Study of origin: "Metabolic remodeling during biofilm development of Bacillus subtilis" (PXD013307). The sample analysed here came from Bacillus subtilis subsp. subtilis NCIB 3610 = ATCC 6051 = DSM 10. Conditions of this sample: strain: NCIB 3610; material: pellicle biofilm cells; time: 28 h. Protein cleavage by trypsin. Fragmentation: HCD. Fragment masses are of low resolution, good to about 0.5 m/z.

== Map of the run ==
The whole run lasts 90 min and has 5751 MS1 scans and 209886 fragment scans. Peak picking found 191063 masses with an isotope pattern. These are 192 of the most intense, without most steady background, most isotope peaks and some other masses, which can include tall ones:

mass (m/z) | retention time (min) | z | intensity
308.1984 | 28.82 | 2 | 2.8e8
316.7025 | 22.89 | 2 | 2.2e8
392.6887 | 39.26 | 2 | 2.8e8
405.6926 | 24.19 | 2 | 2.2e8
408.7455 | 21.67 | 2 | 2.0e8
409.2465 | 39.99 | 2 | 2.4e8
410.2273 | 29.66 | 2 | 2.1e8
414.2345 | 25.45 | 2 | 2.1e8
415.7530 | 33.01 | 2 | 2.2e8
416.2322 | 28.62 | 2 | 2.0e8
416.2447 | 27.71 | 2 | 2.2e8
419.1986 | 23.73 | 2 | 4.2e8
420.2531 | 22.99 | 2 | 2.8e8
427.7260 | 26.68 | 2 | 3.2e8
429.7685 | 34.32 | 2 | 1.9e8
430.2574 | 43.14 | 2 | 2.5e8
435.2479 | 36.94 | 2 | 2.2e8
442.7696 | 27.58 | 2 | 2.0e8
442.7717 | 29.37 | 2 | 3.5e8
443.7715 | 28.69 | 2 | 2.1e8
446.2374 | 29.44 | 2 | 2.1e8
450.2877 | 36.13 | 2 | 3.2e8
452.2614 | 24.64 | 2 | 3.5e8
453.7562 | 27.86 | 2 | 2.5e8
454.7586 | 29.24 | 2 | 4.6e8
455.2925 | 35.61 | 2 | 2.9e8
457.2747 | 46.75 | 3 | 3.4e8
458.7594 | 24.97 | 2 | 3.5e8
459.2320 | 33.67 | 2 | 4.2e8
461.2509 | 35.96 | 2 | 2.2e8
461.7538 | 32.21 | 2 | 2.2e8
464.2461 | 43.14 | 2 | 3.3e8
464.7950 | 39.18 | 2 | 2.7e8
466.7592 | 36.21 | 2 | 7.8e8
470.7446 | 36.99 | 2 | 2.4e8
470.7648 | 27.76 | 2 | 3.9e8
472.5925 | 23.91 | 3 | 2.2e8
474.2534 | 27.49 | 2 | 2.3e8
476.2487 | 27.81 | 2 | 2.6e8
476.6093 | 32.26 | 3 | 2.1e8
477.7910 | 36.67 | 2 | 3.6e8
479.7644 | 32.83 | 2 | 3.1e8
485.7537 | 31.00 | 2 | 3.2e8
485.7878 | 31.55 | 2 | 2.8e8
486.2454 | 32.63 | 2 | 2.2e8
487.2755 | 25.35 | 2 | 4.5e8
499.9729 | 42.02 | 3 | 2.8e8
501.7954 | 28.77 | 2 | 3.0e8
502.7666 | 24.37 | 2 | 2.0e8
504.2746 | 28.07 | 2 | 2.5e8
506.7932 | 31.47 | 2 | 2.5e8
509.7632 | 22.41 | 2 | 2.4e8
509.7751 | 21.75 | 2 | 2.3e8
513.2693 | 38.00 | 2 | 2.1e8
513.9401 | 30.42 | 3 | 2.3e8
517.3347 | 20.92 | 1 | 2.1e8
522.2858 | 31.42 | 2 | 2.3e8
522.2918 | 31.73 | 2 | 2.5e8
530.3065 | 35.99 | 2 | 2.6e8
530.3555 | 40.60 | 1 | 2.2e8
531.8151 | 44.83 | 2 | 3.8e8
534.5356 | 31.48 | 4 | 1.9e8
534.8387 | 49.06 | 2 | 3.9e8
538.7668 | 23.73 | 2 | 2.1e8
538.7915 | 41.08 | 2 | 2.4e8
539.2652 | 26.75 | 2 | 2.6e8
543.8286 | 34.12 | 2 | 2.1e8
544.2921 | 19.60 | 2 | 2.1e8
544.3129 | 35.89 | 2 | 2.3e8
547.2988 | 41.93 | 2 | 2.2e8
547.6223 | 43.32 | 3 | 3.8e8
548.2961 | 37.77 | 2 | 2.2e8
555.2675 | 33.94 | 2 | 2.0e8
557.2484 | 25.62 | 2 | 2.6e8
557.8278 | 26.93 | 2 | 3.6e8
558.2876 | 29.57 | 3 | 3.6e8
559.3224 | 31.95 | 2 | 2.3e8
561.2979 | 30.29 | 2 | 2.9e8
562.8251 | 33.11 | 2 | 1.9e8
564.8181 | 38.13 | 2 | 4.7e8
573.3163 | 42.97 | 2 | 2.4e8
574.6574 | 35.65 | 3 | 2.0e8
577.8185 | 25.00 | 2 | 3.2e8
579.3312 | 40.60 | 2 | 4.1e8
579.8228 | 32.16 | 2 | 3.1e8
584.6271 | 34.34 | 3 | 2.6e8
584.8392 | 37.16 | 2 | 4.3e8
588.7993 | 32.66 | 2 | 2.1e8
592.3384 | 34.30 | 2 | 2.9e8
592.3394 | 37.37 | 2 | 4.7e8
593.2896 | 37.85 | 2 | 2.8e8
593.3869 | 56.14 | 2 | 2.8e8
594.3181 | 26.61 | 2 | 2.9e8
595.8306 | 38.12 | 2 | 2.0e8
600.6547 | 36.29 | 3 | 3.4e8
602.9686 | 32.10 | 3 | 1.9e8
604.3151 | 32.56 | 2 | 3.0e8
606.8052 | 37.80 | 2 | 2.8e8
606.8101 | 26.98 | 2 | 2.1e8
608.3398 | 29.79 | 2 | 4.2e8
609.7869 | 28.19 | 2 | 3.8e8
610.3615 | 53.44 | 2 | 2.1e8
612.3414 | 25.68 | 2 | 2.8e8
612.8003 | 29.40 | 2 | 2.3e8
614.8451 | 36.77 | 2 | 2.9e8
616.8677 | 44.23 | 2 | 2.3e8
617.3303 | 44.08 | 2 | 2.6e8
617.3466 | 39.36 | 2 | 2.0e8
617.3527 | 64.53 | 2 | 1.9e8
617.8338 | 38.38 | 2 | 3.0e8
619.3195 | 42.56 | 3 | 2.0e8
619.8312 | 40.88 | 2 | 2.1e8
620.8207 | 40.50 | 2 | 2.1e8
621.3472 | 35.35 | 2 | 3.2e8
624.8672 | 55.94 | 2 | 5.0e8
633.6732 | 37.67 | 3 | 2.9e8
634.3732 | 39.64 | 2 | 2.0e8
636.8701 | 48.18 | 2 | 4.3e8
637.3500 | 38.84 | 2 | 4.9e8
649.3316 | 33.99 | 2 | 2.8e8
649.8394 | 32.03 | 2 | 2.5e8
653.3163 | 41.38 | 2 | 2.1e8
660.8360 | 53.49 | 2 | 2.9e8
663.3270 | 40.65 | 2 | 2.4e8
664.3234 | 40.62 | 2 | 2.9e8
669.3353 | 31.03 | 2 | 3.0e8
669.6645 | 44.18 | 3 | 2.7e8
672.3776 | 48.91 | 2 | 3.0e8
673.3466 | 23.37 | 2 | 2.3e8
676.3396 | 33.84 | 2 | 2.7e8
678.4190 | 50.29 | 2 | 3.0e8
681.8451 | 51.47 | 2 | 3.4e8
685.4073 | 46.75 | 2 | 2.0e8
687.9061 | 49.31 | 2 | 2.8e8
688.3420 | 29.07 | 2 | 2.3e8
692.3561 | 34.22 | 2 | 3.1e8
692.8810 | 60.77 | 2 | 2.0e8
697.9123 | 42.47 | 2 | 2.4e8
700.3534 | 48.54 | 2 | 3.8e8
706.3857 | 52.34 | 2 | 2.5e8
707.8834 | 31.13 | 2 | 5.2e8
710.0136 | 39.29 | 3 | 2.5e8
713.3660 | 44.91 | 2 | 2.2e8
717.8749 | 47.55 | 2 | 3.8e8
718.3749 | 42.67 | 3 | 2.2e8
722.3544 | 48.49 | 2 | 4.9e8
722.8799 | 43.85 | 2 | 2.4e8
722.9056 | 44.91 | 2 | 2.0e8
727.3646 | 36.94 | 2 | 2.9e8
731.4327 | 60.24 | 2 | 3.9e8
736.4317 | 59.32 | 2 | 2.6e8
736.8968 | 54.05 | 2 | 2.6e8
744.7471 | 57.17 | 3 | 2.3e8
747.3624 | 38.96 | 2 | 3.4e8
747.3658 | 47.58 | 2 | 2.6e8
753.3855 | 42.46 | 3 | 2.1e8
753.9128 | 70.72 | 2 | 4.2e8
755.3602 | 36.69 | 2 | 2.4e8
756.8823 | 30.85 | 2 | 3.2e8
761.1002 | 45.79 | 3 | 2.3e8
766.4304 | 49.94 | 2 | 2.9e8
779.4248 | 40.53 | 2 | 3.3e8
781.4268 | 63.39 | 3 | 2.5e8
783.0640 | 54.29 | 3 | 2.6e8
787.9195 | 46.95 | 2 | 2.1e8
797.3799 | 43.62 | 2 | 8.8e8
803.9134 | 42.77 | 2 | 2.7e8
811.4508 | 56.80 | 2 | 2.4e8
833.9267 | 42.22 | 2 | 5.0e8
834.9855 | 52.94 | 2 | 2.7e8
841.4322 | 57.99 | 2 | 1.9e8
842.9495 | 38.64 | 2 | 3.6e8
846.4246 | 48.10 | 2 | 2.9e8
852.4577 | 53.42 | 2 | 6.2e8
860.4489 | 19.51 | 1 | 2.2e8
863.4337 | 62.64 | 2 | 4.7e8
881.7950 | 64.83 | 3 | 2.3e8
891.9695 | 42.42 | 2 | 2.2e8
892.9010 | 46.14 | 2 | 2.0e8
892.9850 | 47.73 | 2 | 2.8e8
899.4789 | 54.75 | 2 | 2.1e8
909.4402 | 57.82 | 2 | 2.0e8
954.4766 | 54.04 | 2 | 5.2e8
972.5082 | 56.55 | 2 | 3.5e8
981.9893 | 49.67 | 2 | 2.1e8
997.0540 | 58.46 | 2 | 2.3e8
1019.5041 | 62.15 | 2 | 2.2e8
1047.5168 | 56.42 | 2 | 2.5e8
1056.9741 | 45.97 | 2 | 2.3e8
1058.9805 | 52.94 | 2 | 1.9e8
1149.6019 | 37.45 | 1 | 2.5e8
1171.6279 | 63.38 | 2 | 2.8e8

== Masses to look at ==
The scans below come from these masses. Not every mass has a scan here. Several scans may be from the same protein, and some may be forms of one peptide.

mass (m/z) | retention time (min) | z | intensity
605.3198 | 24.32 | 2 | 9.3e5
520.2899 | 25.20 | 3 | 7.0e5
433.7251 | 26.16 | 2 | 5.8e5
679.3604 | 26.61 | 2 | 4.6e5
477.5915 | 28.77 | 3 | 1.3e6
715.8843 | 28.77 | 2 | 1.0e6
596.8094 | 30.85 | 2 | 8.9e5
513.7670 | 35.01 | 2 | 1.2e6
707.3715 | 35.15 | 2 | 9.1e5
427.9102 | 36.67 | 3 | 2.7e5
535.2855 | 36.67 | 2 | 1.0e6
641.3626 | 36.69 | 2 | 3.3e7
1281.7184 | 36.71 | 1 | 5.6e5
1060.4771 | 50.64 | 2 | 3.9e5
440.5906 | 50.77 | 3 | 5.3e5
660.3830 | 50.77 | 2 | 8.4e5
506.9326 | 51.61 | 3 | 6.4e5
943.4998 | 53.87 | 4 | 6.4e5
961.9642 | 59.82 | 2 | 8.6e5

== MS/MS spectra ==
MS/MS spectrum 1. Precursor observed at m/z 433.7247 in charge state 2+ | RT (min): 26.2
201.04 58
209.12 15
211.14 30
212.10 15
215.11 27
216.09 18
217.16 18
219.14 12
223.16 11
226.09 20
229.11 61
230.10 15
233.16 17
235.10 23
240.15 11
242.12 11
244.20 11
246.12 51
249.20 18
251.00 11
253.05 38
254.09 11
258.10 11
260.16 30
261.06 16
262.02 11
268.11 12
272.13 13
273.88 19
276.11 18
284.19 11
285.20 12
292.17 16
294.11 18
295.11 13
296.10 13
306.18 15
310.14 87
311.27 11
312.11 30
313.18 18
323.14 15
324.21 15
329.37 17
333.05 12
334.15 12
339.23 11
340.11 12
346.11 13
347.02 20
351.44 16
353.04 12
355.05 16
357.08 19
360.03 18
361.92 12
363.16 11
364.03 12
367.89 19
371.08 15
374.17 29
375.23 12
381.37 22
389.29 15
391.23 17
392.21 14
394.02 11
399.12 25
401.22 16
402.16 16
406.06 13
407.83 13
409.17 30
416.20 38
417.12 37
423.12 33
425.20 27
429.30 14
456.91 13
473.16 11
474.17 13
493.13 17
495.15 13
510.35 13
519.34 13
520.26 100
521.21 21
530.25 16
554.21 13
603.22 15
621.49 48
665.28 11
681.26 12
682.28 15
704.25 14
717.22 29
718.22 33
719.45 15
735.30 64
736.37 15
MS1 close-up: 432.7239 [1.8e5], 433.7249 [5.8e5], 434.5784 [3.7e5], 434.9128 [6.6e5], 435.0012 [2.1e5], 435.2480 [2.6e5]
Peak labels:
y2 +YK	310.14
y3 +L	423.12
y4 +P	520.26
y5 +T	621.49
y6 +N	735.30
b2 +MN	246.12
b3 +T	347.02
b2-NH3	229.11
y4 isotope	521.21
y6 isotope	736.37
Candidate sequences:
  MNTPLYK (65%)

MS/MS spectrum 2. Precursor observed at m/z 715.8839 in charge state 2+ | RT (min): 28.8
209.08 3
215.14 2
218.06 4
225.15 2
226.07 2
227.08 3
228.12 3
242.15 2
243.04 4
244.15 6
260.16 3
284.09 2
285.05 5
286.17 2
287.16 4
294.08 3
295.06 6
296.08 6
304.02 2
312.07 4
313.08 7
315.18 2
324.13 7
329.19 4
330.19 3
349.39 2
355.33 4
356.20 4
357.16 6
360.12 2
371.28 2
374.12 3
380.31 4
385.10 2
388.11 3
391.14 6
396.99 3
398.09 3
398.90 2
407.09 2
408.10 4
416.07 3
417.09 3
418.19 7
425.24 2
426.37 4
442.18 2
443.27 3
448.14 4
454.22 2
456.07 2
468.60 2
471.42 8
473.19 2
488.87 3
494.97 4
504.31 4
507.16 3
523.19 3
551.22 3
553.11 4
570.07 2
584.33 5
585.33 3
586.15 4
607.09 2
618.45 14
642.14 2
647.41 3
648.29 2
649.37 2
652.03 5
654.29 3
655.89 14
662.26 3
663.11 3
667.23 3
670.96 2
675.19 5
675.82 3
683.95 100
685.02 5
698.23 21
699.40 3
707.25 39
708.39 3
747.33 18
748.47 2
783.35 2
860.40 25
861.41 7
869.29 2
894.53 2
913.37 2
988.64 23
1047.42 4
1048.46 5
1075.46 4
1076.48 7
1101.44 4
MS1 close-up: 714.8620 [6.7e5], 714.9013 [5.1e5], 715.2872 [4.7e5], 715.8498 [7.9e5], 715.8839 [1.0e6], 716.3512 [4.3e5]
Peak labels:
y3 +SER	391.14
y4 +L	504.31
y5 +N	618.45
y6 +E	747.33
y7 +L	860.40
y8 +K	988.64
b3 +QGG	243.04
b5 +SL	443.27
b3-H2O	225.15
b4-H2O	312.07
b4-NH3	313.08
b5-H2O	425.24
a3	215.14
p-H2O++	707.25
y6 isotope	748.47
y7 isotope	861.41
Candidate sequences:
  QGGSLKLENLSER (99%)

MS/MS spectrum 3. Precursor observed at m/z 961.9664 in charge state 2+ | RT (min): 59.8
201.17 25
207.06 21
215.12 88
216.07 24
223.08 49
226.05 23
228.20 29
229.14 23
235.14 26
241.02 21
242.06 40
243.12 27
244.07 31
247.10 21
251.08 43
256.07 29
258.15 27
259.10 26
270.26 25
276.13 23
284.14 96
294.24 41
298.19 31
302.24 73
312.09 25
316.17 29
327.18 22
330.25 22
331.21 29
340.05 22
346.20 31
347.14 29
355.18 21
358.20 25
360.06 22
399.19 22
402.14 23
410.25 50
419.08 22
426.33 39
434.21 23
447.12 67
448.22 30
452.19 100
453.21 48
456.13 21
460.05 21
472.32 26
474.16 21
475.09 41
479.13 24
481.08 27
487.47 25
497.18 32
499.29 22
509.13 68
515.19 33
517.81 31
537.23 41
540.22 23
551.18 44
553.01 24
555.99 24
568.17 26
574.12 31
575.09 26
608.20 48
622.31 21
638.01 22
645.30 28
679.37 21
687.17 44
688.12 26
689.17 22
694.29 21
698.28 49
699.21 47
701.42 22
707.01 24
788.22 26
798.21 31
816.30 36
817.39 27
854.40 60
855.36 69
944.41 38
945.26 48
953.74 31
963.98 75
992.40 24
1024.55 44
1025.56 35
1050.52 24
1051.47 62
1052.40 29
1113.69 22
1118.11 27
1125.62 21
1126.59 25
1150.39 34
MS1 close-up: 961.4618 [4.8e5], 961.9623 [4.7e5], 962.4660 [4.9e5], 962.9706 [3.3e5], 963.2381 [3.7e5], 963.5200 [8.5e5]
Peak labels:
y2 +FK	294.24
y4 +GT	452.19
y5 +V	551.18
y6 +F	698.28
y8 +GV	854.40
y10 +GL	1024.55
y11 +T	1125.62
b2 +DV	215.12
b3 +S	302.24
b7	798.21
b11	1126.59
y2-H2O	276.13
y4-H2O	434.21
b3-H2O	284.14
b4-H2O	447.12
a5	568.17
y10 isotope	1025.56
Candidate sequences:
  DVSYMDSTGLGVFVGTFK (99%)

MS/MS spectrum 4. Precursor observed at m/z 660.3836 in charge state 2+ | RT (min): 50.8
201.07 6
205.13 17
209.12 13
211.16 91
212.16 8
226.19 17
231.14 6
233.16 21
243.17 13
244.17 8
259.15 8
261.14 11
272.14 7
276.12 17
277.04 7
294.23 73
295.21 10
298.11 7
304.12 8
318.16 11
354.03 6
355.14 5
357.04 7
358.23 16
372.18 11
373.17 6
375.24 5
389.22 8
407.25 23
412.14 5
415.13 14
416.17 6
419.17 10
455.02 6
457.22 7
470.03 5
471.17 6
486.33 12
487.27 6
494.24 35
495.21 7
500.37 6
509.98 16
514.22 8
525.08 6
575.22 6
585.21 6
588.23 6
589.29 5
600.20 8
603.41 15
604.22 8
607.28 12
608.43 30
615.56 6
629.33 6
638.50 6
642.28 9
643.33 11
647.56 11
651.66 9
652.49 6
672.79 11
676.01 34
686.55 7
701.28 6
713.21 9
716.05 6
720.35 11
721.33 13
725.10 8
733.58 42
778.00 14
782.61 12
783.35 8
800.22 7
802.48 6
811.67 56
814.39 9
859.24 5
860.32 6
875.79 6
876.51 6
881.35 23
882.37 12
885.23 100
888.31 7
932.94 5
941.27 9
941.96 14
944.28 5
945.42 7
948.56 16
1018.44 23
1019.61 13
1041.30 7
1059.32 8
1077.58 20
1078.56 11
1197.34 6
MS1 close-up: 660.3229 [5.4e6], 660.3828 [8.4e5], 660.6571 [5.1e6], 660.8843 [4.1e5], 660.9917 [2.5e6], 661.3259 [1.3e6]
Peak labels:
y2 +FK	294.23
y3 +L	407.25
y4 +S	494.24
y5 +I	607.28
y6 +L	720.35
y8 +DI	948.56
y9 +E	1077.58
y10++ +K	603.41
b2 +NK	243.17
b3 +E	372.18
b5 +DI	600.20
y2-H2O	276.12
y3-H2O	389.22
b2-NH3	226.19
p-H2O++	651.66
y4 isotope	495.21
y9 isotope	1078.56
Candidate sequences:
  NKEDILISLFK (99%)

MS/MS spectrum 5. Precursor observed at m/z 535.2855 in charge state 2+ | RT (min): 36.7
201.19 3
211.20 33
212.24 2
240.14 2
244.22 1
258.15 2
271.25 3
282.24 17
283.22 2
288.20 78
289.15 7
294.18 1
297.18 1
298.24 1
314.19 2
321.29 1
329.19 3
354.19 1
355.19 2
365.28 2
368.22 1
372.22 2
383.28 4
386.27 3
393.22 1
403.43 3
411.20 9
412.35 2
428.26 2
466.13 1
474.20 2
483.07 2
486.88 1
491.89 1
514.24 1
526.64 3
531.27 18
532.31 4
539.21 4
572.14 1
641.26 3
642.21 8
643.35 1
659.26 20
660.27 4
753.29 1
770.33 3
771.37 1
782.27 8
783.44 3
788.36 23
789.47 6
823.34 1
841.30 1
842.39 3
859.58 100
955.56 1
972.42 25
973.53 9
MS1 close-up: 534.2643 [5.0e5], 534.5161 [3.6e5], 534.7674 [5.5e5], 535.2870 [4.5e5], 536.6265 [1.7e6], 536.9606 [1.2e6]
Peak labels:
y2 +LR	288.20
y3 +D	403.43
y4 +A	474.20
y5 +G	531.27
y6 +Q	659.26
y7 +E	788.36
y8 +A	859.58
y9 +L	972.42
b2 +PL	211.20
b3 +A	282.24
b4 +E	411.20
b5 +Q	539.21
b8 +GAD	782.27
y2-NH3	271.25
y6-H2O	641.26
y6-NH3	642.21
y7-H2O	770.33
y8-NH3	842.39
a4	383.28
b4 isotope	412.35
y5 isotope	532.31
y6-NH3 isotope	643.35
y6 isotope	660.27
b8 isotope	783.44
y7 isotope	789.47
y9 isotope	973.53
Candidate sequences:
  PLAEQGADLR (99%)

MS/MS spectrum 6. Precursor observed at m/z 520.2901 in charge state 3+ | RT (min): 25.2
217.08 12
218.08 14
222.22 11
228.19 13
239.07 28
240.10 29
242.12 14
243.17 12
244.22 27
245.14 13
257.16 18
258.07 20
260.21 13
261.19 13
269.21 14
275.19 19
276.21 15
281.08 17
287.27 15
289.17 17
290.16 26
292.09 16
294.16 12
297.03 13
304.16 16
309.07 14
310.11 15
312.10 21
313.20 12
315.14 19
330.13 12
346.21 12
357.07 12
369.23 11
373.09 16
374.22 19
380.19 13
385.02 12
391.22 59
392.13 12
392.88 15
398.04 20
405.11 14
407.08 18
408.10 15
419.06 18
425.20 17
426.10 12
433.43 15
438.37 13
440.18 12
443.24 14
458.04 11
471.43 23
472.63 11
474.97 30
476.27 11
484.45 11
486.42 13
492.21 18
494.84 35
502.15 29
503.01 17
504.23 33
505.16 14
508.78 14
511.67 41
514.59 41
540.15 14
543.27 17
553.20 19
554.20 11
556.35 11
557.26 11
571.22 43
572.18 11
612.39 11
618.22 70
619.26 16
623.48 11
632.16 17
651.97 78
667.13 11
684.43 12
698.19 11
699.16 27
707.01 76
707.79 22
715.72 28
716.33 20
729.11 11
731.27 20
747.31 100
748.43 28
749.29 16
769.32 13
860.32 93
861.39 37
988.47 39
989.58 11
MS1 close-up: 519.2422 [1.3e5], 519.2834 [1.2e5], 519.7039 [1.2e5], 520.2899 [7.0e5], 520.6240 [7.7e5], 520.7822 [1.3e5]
Against scan 2, this peptide measures about 128.10 Da heavier. Recurring here: that scan's y3, y4, y5, y6, y7 and y8. Shifted by that mass: scan 2's b5 to 571.22 (b6 here).
Peak labels:
y2 +ER	304.16
y3 +S	391.22
y4 +L	504.23
y5 +N	618.22
y6 +E	747.31
y7 +L	860.32
y8 +K	988.47
y8++	494.84
y11++ +GSL	623.48
y12++ +G	651.97
b2 +KQ	257.16
b6	571.22
b9++ +KLE	471.43
y3-H2O	373.09
b2-H2O	239.07
b2-NH3	240.10
b3-NH3	297.03
b5-H2O	440.18
b6-H2O	553.20
p-H2O+++	514.59
y3 isotope	392.13
y4 isotope	505.16
b6 isotope	572.18
y5 isotope	619.26
y6 isotope	748.43
y7 isotope	861.39
y8 isotope	989.58
Candidate sequences:
  KQGGSLKLENLSER (99%)

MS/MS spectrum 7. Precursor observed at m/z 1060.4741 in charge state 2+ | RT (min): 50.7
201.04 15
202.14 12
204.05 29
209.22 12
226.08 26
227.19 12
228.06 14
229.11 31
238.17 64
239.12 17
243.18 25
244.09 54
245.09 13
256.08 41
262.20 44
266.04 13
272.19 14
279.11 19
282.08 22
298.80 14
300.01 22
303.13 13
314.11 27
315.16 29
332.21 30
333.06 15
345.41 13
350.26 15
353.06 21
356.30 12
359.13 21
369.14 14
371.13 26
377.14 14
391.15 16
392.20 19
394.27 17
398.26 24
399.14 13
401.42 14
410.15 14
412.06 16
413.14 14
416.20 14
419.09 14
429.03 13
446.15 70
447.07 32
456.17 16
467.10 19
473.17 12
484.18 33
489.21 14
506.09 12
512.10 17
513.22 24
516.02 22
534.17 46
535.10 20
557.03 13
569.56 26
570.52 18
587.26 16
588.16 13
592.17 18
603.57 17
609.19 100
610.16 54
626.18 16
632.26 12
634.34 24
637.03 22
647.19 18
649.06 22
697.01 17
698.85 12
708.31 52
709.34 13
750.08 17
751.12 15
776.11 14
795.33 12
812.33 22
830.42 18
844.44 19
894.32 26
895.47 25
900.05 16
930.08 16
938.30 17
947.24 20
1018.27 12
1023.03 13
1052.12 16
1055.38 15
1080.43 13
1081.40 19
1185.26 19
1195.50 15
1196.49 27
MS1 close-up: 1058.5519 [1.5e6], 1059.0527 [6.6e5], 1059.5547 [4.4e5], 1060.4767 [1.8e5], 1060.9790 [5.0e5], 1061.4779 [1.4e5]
Peak labels:
y2 +GK	204.05
y3 +Q	332.21
y4 +N	446.15
y5 +Y	609.19
y6 +V	708.31
y7 +W	894.32
y8 +W	1080.43
y9 +D	1195.50
b2 +ID	229.11
b4 +PS	413.14
b5 +A	484.18
b6 +Y	647.19
y3-H2O	314.11
y5-NH3	592.17
a2	201.04
a5	456.17
y6 isotope	709.34
Candidate sequences:
  IDPSAYDYDWWVYNQGK (99%)

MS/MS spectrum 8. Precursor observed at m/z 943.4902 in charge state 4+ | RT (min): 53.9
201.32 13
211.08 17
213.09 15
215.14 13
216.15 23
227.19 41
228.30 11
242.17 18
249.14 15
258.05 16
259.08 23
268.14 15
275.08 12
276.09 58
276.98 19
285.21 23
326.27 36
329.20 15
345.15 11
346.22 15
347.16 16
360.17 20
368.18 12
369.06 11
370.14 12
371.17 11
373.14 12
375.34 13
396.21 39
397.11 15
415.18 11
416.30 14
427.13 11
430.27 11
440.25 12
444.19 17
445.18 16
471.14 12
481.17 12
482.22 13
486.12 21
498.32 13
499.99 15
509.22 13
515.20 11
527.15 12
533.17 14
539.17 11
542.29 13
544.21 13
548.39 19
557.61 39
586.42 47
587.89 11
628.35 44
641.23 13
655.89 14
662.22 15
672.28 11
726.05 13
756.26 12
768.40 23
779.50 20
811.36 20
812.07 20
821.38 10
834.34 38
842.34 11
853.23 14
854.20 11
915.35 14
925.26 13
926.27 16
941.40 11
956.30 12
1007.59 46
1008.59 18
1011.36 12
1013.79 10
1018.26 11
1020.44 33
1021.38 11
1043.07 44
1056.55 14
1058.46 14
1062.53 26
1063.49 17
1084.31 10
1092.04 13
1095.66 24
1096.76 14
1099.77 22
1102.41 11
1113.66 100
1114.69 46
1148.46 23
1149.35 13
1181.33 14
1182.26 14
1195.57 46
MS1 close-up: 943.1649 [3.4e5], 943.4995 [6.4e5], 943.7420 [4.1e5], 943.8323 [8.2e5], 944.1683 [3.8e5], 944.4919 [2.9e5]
Peak labels:
y6	628.35
y10	1062.53
y19++	1007.59
y20++ +A	1043.07
y21++ +L	1099.77
y22++ +Y	1181.33
b4	471.14
b5 +A	542.29
b6 +V	641.23
b7 +D	756.26
b13++	655.89
b21++	1092.04
y34+++ or b12-H2O	1195.57
y10 isotope	1063.49
Candidate sequences:
  SVFHAVDLSGAEPVYLAPDVDSAMHVPTHVPLGTIK at M+1 (90%)

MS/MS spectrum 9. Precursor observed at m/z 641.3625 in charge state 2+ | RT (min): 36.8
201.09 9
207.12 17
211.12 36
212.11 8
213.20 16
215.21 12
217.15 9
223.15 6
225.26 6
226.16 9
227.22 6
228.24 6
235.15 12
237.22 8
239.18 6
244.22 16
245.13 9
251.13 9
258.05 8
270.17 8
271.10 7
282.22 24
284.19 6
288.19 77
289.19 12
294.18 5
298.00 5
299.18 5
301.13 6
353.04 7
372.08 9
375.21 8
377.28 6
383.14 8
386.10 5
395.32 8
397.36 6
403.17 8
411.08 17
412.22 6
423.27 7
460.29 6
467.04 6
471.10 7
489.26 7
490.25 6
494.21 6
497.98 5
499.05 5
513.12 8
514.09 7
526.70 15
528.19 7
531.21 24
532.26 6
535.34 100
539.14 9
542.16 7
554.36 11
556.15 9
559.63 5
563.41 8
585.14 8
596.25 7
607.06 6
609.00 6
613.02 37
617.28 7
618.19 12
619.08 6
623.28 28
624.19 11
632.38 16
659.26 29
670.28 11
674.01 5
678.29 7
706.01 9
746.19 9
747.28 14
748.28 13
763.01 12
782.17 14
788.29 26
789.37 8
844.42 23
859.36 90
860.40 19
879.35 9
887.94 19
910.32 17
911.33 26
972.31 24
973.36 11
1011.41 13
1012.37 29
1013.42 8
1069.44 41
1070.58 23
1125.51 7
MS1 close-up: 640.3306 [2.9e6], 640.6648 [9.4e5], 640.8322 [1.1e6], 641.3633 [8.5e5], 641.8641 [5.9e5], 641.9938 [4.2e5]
Against scan 5, the neutral mass is about 212.15 Da heavier. The two peak together, so the shorter may have broken off the longer in the ion source. Shared peaks include that scan's y2, y3, y5, y6, y7, y8 and y9. Moved by the same mass: that scan's b2 to 423.27 (b4 here), b3 to 494.21 (b5 here), b4 to 623.28 (b6 here).
Peak labels:
y2 +LR	288.19
y3 +D	403.17
y5 +GA	531.21
y6 +Q	659.26
y7 +E	788.29
y8 +A	859.36
y9 +L	972.31
y10 +P	1069.44
y10++	535.34
b2 +LV	213.20
b4 +PL	423.27
b5 +A	494.21
b6 +E	623.28
b9 +QGA	879.35
y2-H2O	270.17
y5-H2O	513.12
a3	282.22
a4	395.32
p-H2O++	632.38
y5 isotope	532.26
b6 isotope	624.19
y7 isotope	789.37
y8 isotope	860.40
y9 isotope	973.36
y10 isotope	1070.58
Candidate sequences:
  LVPLAEQGADLR (99%)

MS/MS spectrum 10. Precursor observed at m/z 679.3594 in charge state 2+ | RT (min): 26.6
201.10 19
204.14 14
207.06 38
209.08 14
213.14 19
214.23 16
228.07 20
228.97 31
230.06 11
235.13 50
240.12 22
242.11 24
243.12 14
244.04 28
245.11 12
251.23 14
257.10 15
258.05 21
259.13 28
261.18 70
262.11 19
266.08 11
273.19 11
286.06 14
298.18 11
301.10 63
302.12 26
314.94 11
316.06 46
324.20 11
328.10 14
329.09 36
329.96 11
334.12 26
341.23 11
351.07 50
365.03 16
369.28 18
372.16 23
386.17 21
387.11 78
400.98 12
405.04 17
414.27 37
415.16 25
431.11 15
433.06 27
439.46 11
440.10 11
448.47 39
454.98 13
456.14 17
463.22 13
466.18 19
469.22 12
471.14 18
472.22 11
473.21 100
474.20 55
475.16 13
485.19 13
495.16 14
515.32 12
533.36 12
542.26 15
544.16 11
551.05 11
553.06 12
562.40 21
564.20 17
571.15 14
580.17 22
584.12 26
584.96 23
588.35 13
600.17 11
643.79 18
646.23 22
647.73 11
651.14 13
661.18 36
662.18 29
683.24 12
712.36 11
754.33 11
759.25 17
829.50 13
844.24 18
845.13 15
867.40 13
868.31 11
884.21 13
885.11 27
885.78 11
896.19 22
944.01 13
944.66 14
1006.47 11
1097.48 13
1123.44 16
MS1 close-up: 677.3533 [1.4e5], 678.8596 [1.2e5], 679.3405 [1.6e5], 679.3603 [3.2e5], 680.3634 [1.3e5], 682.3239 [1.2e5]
Peak labels:
y4	533.36
y5 +I	646.23
y6 +I	759.25
y9 +VQH	1123.44
b2 +AY	235.13
b3 +V	334.12
b6 +QHI	712.36
b3-H2O	316.06
a2	207.06
Candidate sequences:
  AYVQHIIEEQK (99%)

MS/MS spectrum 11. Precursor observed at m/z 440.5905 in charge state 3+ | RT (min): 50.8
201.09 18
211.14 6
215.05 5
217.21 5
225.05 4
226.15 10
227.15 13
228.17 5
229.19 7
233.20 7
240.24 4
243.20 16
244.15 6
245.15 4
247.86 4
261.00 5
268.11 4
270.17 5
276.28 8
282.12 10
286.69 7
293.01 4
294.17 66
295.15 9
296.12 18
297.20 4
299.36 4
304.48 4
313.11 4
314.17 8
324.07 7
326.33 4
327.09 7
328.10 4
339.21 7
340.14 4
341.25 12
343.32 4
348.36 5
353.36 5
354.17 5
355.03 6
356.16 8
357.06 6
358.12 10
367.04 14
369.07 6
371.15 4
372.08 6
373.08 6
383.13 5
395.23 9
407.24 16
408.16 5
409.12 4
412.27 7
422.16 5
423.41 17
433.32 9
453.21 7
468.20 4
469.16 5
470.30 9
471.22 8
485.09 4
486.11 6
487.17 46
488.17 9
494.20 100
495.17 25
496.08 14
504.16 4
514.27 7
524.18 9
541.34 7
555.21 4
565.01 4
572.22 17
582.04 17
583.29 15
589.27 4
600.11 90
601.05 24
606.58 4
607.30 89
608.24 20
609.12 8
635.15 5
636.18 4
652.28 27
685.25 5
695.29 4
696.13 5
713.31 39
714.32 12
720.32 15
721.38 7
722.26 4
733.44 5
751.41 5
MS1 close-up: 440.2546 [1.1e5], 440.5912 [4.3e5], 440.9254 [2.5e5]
The same neutral mass as scan 4, at another charge and at about the same time. Shared peaks include that scan's b2, b3, b5, y2, y3, y4, y5 and y6.
Peak labels:
y2 +FK	294.17
y3 +L	407.24
y4 +S	494.20
y5 +I	607.30
y6 +L	720.32
b2 +NK	243.20
b3 +E	372.08
b4 +D	487.17
b5 +I	600.11
b6 +L	713.31
a2	215.05
y3 isotope	408.16
b4 isotope	488.17
y4 isotope	495.17
b5 isotope	601.05
y5 isotope	608.24
b6 isotope	714.32
y6 isotope	721.38
Candidate sequences:
  NKEDILISLFK (99%)

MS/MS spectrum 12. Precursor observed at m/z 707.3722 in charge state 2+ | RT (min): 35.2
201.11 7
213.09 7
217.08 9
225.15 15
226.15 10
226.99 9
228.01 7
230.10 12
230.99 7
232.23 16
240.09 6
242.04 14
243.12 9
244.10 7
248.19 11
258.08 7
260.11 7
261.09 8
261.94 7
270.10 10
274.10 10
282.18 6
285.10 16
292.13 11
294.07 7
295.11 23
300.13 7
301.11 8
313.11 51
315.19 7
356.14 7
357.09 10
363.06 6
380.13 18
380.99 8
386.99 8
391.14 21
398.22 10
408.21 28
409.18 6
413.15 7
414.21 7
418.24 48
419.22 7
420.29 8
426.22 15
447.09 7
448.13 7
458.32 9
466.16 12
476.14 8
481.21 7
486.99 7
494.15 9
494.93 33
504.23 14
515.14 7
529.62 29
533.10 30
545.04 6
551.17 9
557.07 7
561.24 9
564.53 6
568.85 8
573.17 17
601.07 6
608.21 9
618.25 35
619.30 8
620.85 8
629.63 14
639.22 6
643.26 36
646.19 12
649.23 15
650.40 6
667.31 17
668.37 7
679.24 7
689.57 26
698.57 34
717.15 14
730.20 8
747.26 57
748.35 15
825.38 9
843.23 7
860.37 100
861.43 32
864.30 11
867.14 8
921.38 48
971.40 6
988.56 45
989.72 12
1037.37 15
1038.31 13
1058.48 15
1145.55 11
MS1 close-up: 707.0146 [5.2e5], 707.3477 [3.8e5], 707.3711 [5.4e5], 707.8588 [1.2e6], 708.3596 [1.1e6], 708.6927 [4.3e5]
Against scan 2, this peptide measures about 17.02 Da lighter. Recurring here: that scan's y3, y4, y5, y6, y7 and y8. Moved by the same mass: that scan's b5 to 426.22.
Peak labels:
y3 +SER	391.14
y4 +L	504.23
y5 +N	618.25
y6 +E	747.26
y7 +L	860.37
y8 +K	988.56
y8++	494.93
b4	313.11
b5 +L	426.22
b7 +KL	667.31
y6-NH3	730.20
y8-NH3	971.40
b4-H2O	295.11
b5-H2O	408.21
b7-H2O	649.23
a4	285.10
a5	398.22
p-H2O++	698.57
y5 isotope	619.30
b7 isotope	668.37
y6 isotope	748.35
y7 isotope	861.43
y8 isotope	989.72
Candidate sequences:
  [Gln->pyro-Glu]-QGGSLKLENLSER (99%)

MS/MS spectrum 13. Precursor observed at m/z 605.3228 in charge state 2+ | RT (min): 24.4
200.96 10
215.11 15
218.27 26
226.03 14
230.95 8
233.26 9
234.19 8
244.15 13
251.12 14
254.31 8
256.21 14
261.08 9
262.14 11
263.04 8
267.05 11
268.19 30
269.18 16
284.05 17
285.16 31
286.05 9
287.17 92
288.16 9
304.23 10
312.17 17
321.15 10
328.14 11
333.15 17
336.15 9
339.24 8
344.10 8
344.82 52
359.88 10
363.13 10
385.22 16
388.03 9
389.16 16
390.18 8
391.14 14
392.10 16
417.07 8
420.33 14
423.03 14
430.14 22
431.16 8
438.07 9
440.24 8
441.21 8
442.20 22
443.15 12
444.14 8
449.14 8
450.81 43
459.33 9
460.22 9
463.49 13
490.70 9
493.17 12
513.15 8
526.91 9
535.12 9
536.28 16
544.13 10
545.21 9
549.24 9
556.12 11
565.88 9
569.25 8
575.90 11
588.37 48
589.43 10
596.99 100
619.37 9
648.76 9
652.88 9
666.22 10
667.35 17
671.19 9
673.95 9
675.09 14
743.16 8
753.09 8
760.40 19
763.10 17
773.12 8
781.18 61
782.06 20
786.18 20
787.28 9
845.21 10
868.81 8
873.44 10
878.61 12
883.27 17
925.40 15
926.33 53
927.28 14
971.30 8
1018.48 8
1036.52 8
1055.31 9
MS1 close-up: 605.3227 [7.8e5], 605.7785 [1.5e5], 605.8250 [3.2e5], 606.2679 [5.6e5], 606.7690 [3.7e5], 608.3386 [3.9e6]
Peak labels:
y4	536.28
y7 +PYE	925.40
b2 +QR	285.16
b2-NH3	268.19
b8-NH3	1018.48
Candidate sequences:
  QRPYEVVYR (85%)

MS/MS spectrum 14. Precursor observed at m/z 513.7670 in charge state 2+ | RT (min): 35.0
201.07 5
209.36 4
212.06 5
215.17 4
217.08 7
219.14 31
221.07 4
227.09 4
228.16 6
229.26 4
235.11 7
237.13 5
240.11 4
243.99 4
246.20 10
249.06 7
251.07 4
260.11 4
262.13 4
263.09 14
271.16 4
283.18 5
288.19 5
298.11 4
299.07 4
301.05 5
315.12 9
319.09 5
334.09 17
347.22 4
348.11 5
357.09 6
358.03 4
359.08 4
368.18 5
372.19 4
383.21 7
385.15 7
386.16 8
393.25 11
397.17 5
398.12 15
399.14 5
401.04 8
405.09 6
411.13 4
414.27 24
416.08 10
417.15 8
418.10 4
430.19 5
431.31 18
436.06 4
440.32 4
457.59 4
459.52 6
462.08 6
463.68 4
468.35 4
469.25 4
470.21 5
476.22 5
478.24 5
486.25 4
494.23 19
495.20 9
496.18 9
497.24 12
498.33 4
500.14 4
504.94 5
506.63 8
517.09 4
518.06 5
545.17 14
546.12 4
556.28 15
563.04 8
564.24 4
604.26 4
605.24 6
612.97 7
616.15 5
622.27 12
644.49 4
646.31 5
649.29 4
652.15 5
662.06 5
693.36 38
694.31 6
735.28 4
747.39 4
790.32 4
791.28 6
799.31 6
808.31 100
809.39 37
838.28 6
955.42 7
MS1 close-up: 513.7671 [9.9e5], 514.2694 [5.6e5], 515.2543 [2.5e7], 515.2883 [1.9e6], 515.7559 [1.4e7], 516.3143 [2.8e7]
Peak labels:
y2 +VK	246.20
y3 +F	393.25
y4 +T	494.23
y5 +Q	622.27
y6 +A	693.36
y7 +D	808.31
y8 +F	955.42
b2 +AF	219.14
b3 +D	334.09
b4 +A	405.09
y2-H2O	228.16
y4-H2O	476.22
y5-NH3	605.24
b2-H2O	201.07
y4 isotope	495.20
y6 isotope	694.31
y7 isotope	809.39
Candidate sequences:
  AFDAQTFVK (99%)

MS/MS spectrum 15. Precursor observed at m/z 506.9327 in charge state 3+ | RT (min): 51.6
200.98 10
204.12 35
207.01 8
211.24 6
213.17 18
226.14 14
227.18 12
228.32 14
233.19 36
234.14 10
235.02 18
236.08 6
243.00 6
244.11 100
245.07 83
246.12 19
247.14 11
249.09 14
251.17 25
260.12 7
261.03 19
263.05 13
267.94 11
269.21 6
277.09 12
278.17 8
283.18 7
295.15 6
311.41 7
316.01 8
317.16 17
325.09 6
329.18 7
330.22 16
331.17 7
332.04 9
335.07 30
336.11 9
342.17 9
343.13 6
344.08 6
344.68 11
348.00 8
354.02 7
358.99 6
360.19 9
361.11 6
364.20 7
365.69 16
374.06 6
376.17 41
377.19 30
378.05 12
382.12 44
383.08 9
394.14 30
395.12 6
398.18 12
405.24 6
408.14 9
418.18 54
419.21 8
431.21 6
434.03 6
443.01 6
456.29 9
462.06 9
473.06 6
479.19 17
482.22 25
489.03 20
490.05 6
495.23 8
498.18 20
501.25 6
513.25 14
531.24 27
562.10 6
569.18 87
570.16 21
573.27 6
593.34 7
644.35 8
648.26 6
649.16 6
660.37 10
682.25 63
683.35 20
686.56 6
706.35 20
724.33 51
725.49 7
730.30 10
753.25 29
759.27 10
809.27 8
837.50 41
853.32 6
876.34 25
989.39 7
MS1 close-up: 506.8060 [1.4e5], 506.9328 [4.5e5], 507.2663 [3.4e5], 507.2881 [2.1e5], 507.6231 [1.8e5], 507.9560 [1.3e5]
Peak labels:
y2 +GK	204.12
y3 +M	335.07
y4 +F	482.22
y5 +S	569.18
y6 +L	682.25
y7++ +L	398.18
b2 +IH	251.17
b3 +M	382.12
b4 +P	479.19
b7 +TSG	724.33
b8 +L	837.50
y3-H2O	317.16
b2-H2O	233.19
b3-H2O	364.20
b3 isotope	383.08
y5 isotope	570.16
y6 isotope	683.35
b7 isotope	725.49
Candidate sequences:
  IHMPTSGLLSFMGK (99%)

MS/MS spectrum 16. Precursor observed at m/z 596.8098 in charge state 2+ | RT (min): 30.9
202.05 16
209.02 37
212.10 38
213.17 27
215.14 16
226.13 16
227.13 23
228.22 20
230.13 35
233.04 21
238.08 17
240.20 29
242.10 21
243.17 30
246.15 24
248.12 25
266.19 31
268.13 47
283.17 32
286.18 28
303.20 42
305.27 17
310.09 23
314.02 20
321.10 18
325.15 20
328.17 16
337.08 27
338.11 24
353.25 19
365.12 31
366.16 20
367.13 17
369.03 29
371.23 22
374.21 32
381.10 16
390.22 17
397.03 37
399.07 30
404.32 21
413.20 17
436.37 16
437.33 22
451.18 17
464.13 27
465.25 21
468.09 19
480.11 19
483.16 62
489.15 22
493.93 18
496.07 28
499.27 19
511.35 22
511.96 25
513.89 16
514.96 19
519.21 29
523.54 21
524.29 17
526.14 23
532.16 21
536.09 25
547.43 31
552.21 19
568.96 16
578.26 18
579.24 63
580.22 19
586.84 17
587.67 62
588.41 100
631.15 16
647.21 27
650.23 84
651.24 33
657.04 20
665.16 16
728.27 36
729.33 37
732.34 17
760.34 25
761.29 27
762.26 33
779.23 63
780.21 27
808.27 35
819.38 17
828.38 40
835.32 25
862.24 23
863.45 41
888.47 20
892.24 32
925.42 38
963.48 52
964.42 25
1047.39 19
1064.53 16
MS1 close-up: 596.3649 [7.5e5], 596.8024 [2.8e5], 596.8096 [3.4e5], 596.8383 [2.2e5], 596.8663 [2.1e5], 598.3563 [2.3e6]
Compared with scan 13, the neutral mass is about 17.03 Da lighter. Shared peaks include scan 13's y4 and y7. Shifted by that mass: that scan's b2 to 268.13.
Peak labels:
y3 +VYR	437.33
y4 +V	536.09
y5 +E	665.16
y6 +Y	828.38
y7 +P	925.42
b2 +[Gln->pyro-Glu]-QR	268.13
b3 +P	365.12
a2	240.20
a3	337.08
p-H2O++	587.67
Candidate sequences:
  [Gln->pyro-Glu]-QRPYEVVYR (99%)

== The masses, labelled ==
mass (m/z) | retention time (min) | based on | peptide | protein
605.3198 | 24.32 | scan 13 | QRPYEVVYR | ylbC
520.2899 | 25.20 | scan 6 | KQGGSLKLENLSER | rsbV
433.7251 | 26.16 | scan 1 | MNTPLYK (uncertain) | yaaO, if the peptide is right
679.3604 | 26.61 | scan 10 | AYVQHIIEEQK | yaaO
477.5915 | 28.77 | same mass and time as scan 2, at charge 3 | QGGSLKLENLSER | rsbV
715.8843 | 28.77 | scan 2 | QGGSLKLENLSER | rsbV
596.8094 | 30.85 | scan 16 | [Gln->pyro-Glu]-QRPYEVVYR | ylbC
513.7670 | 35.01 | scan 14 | AFDAQTFVK | ylbC
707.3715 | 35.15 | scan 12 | [Gln->pyro-Glu]-QGGSLKLENLSER | rsbV
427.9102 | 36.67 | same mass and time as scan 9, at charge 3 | LVPLAEQGADLR | rsbV
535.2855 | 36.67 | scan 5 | PLAEQGADLR | rsbV
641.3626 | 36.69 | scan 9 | LVPLAEQGADLR | rsbV
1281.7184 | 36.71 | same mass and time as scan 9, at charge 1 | LVPLAEQGADLR | rsbV
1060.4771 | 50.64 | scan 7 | IDPSAYDYDWWVYNQGK | ylbC
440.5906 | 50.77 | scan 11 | NKEDILISLFK | fadR
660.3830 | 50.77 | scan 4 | NKEDILISLFK | fadR
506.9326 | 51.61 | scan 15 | IHMPTSGLLSFMGK | ylbC
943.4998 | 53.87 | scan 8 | SVFHAVDLSGAEPVYLAPDVDSAMHVPTHVPLGTIK at M+1 | yaaO
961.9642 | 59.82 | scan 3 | DVSYMDSTGLGVFVGTFK | rsbV

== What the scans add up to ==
- Scans 2, 3, 5, 6, 9 and 12: 5 peptides of Anti-sigma-B factor antagonist (rsbV, P17903). These scans cover residues 34-45, 50-67 and 71-84 of its 109 residues.
- Scans 7, 13, 14, 15 and 16: 4 peptides of Uncharacterized membrane protein YlbC (ylbC, O34586). These scans cover residues 50-63, 78-94 and 188-205 of its 346 residues.
- Scans 8 and 10: 2 peptides of Uncharacterized protein YaaO (yaaO, P37536). These scans cover residues 113-148 and 271-281 of its 480 residues. Scan 1 may belong here too.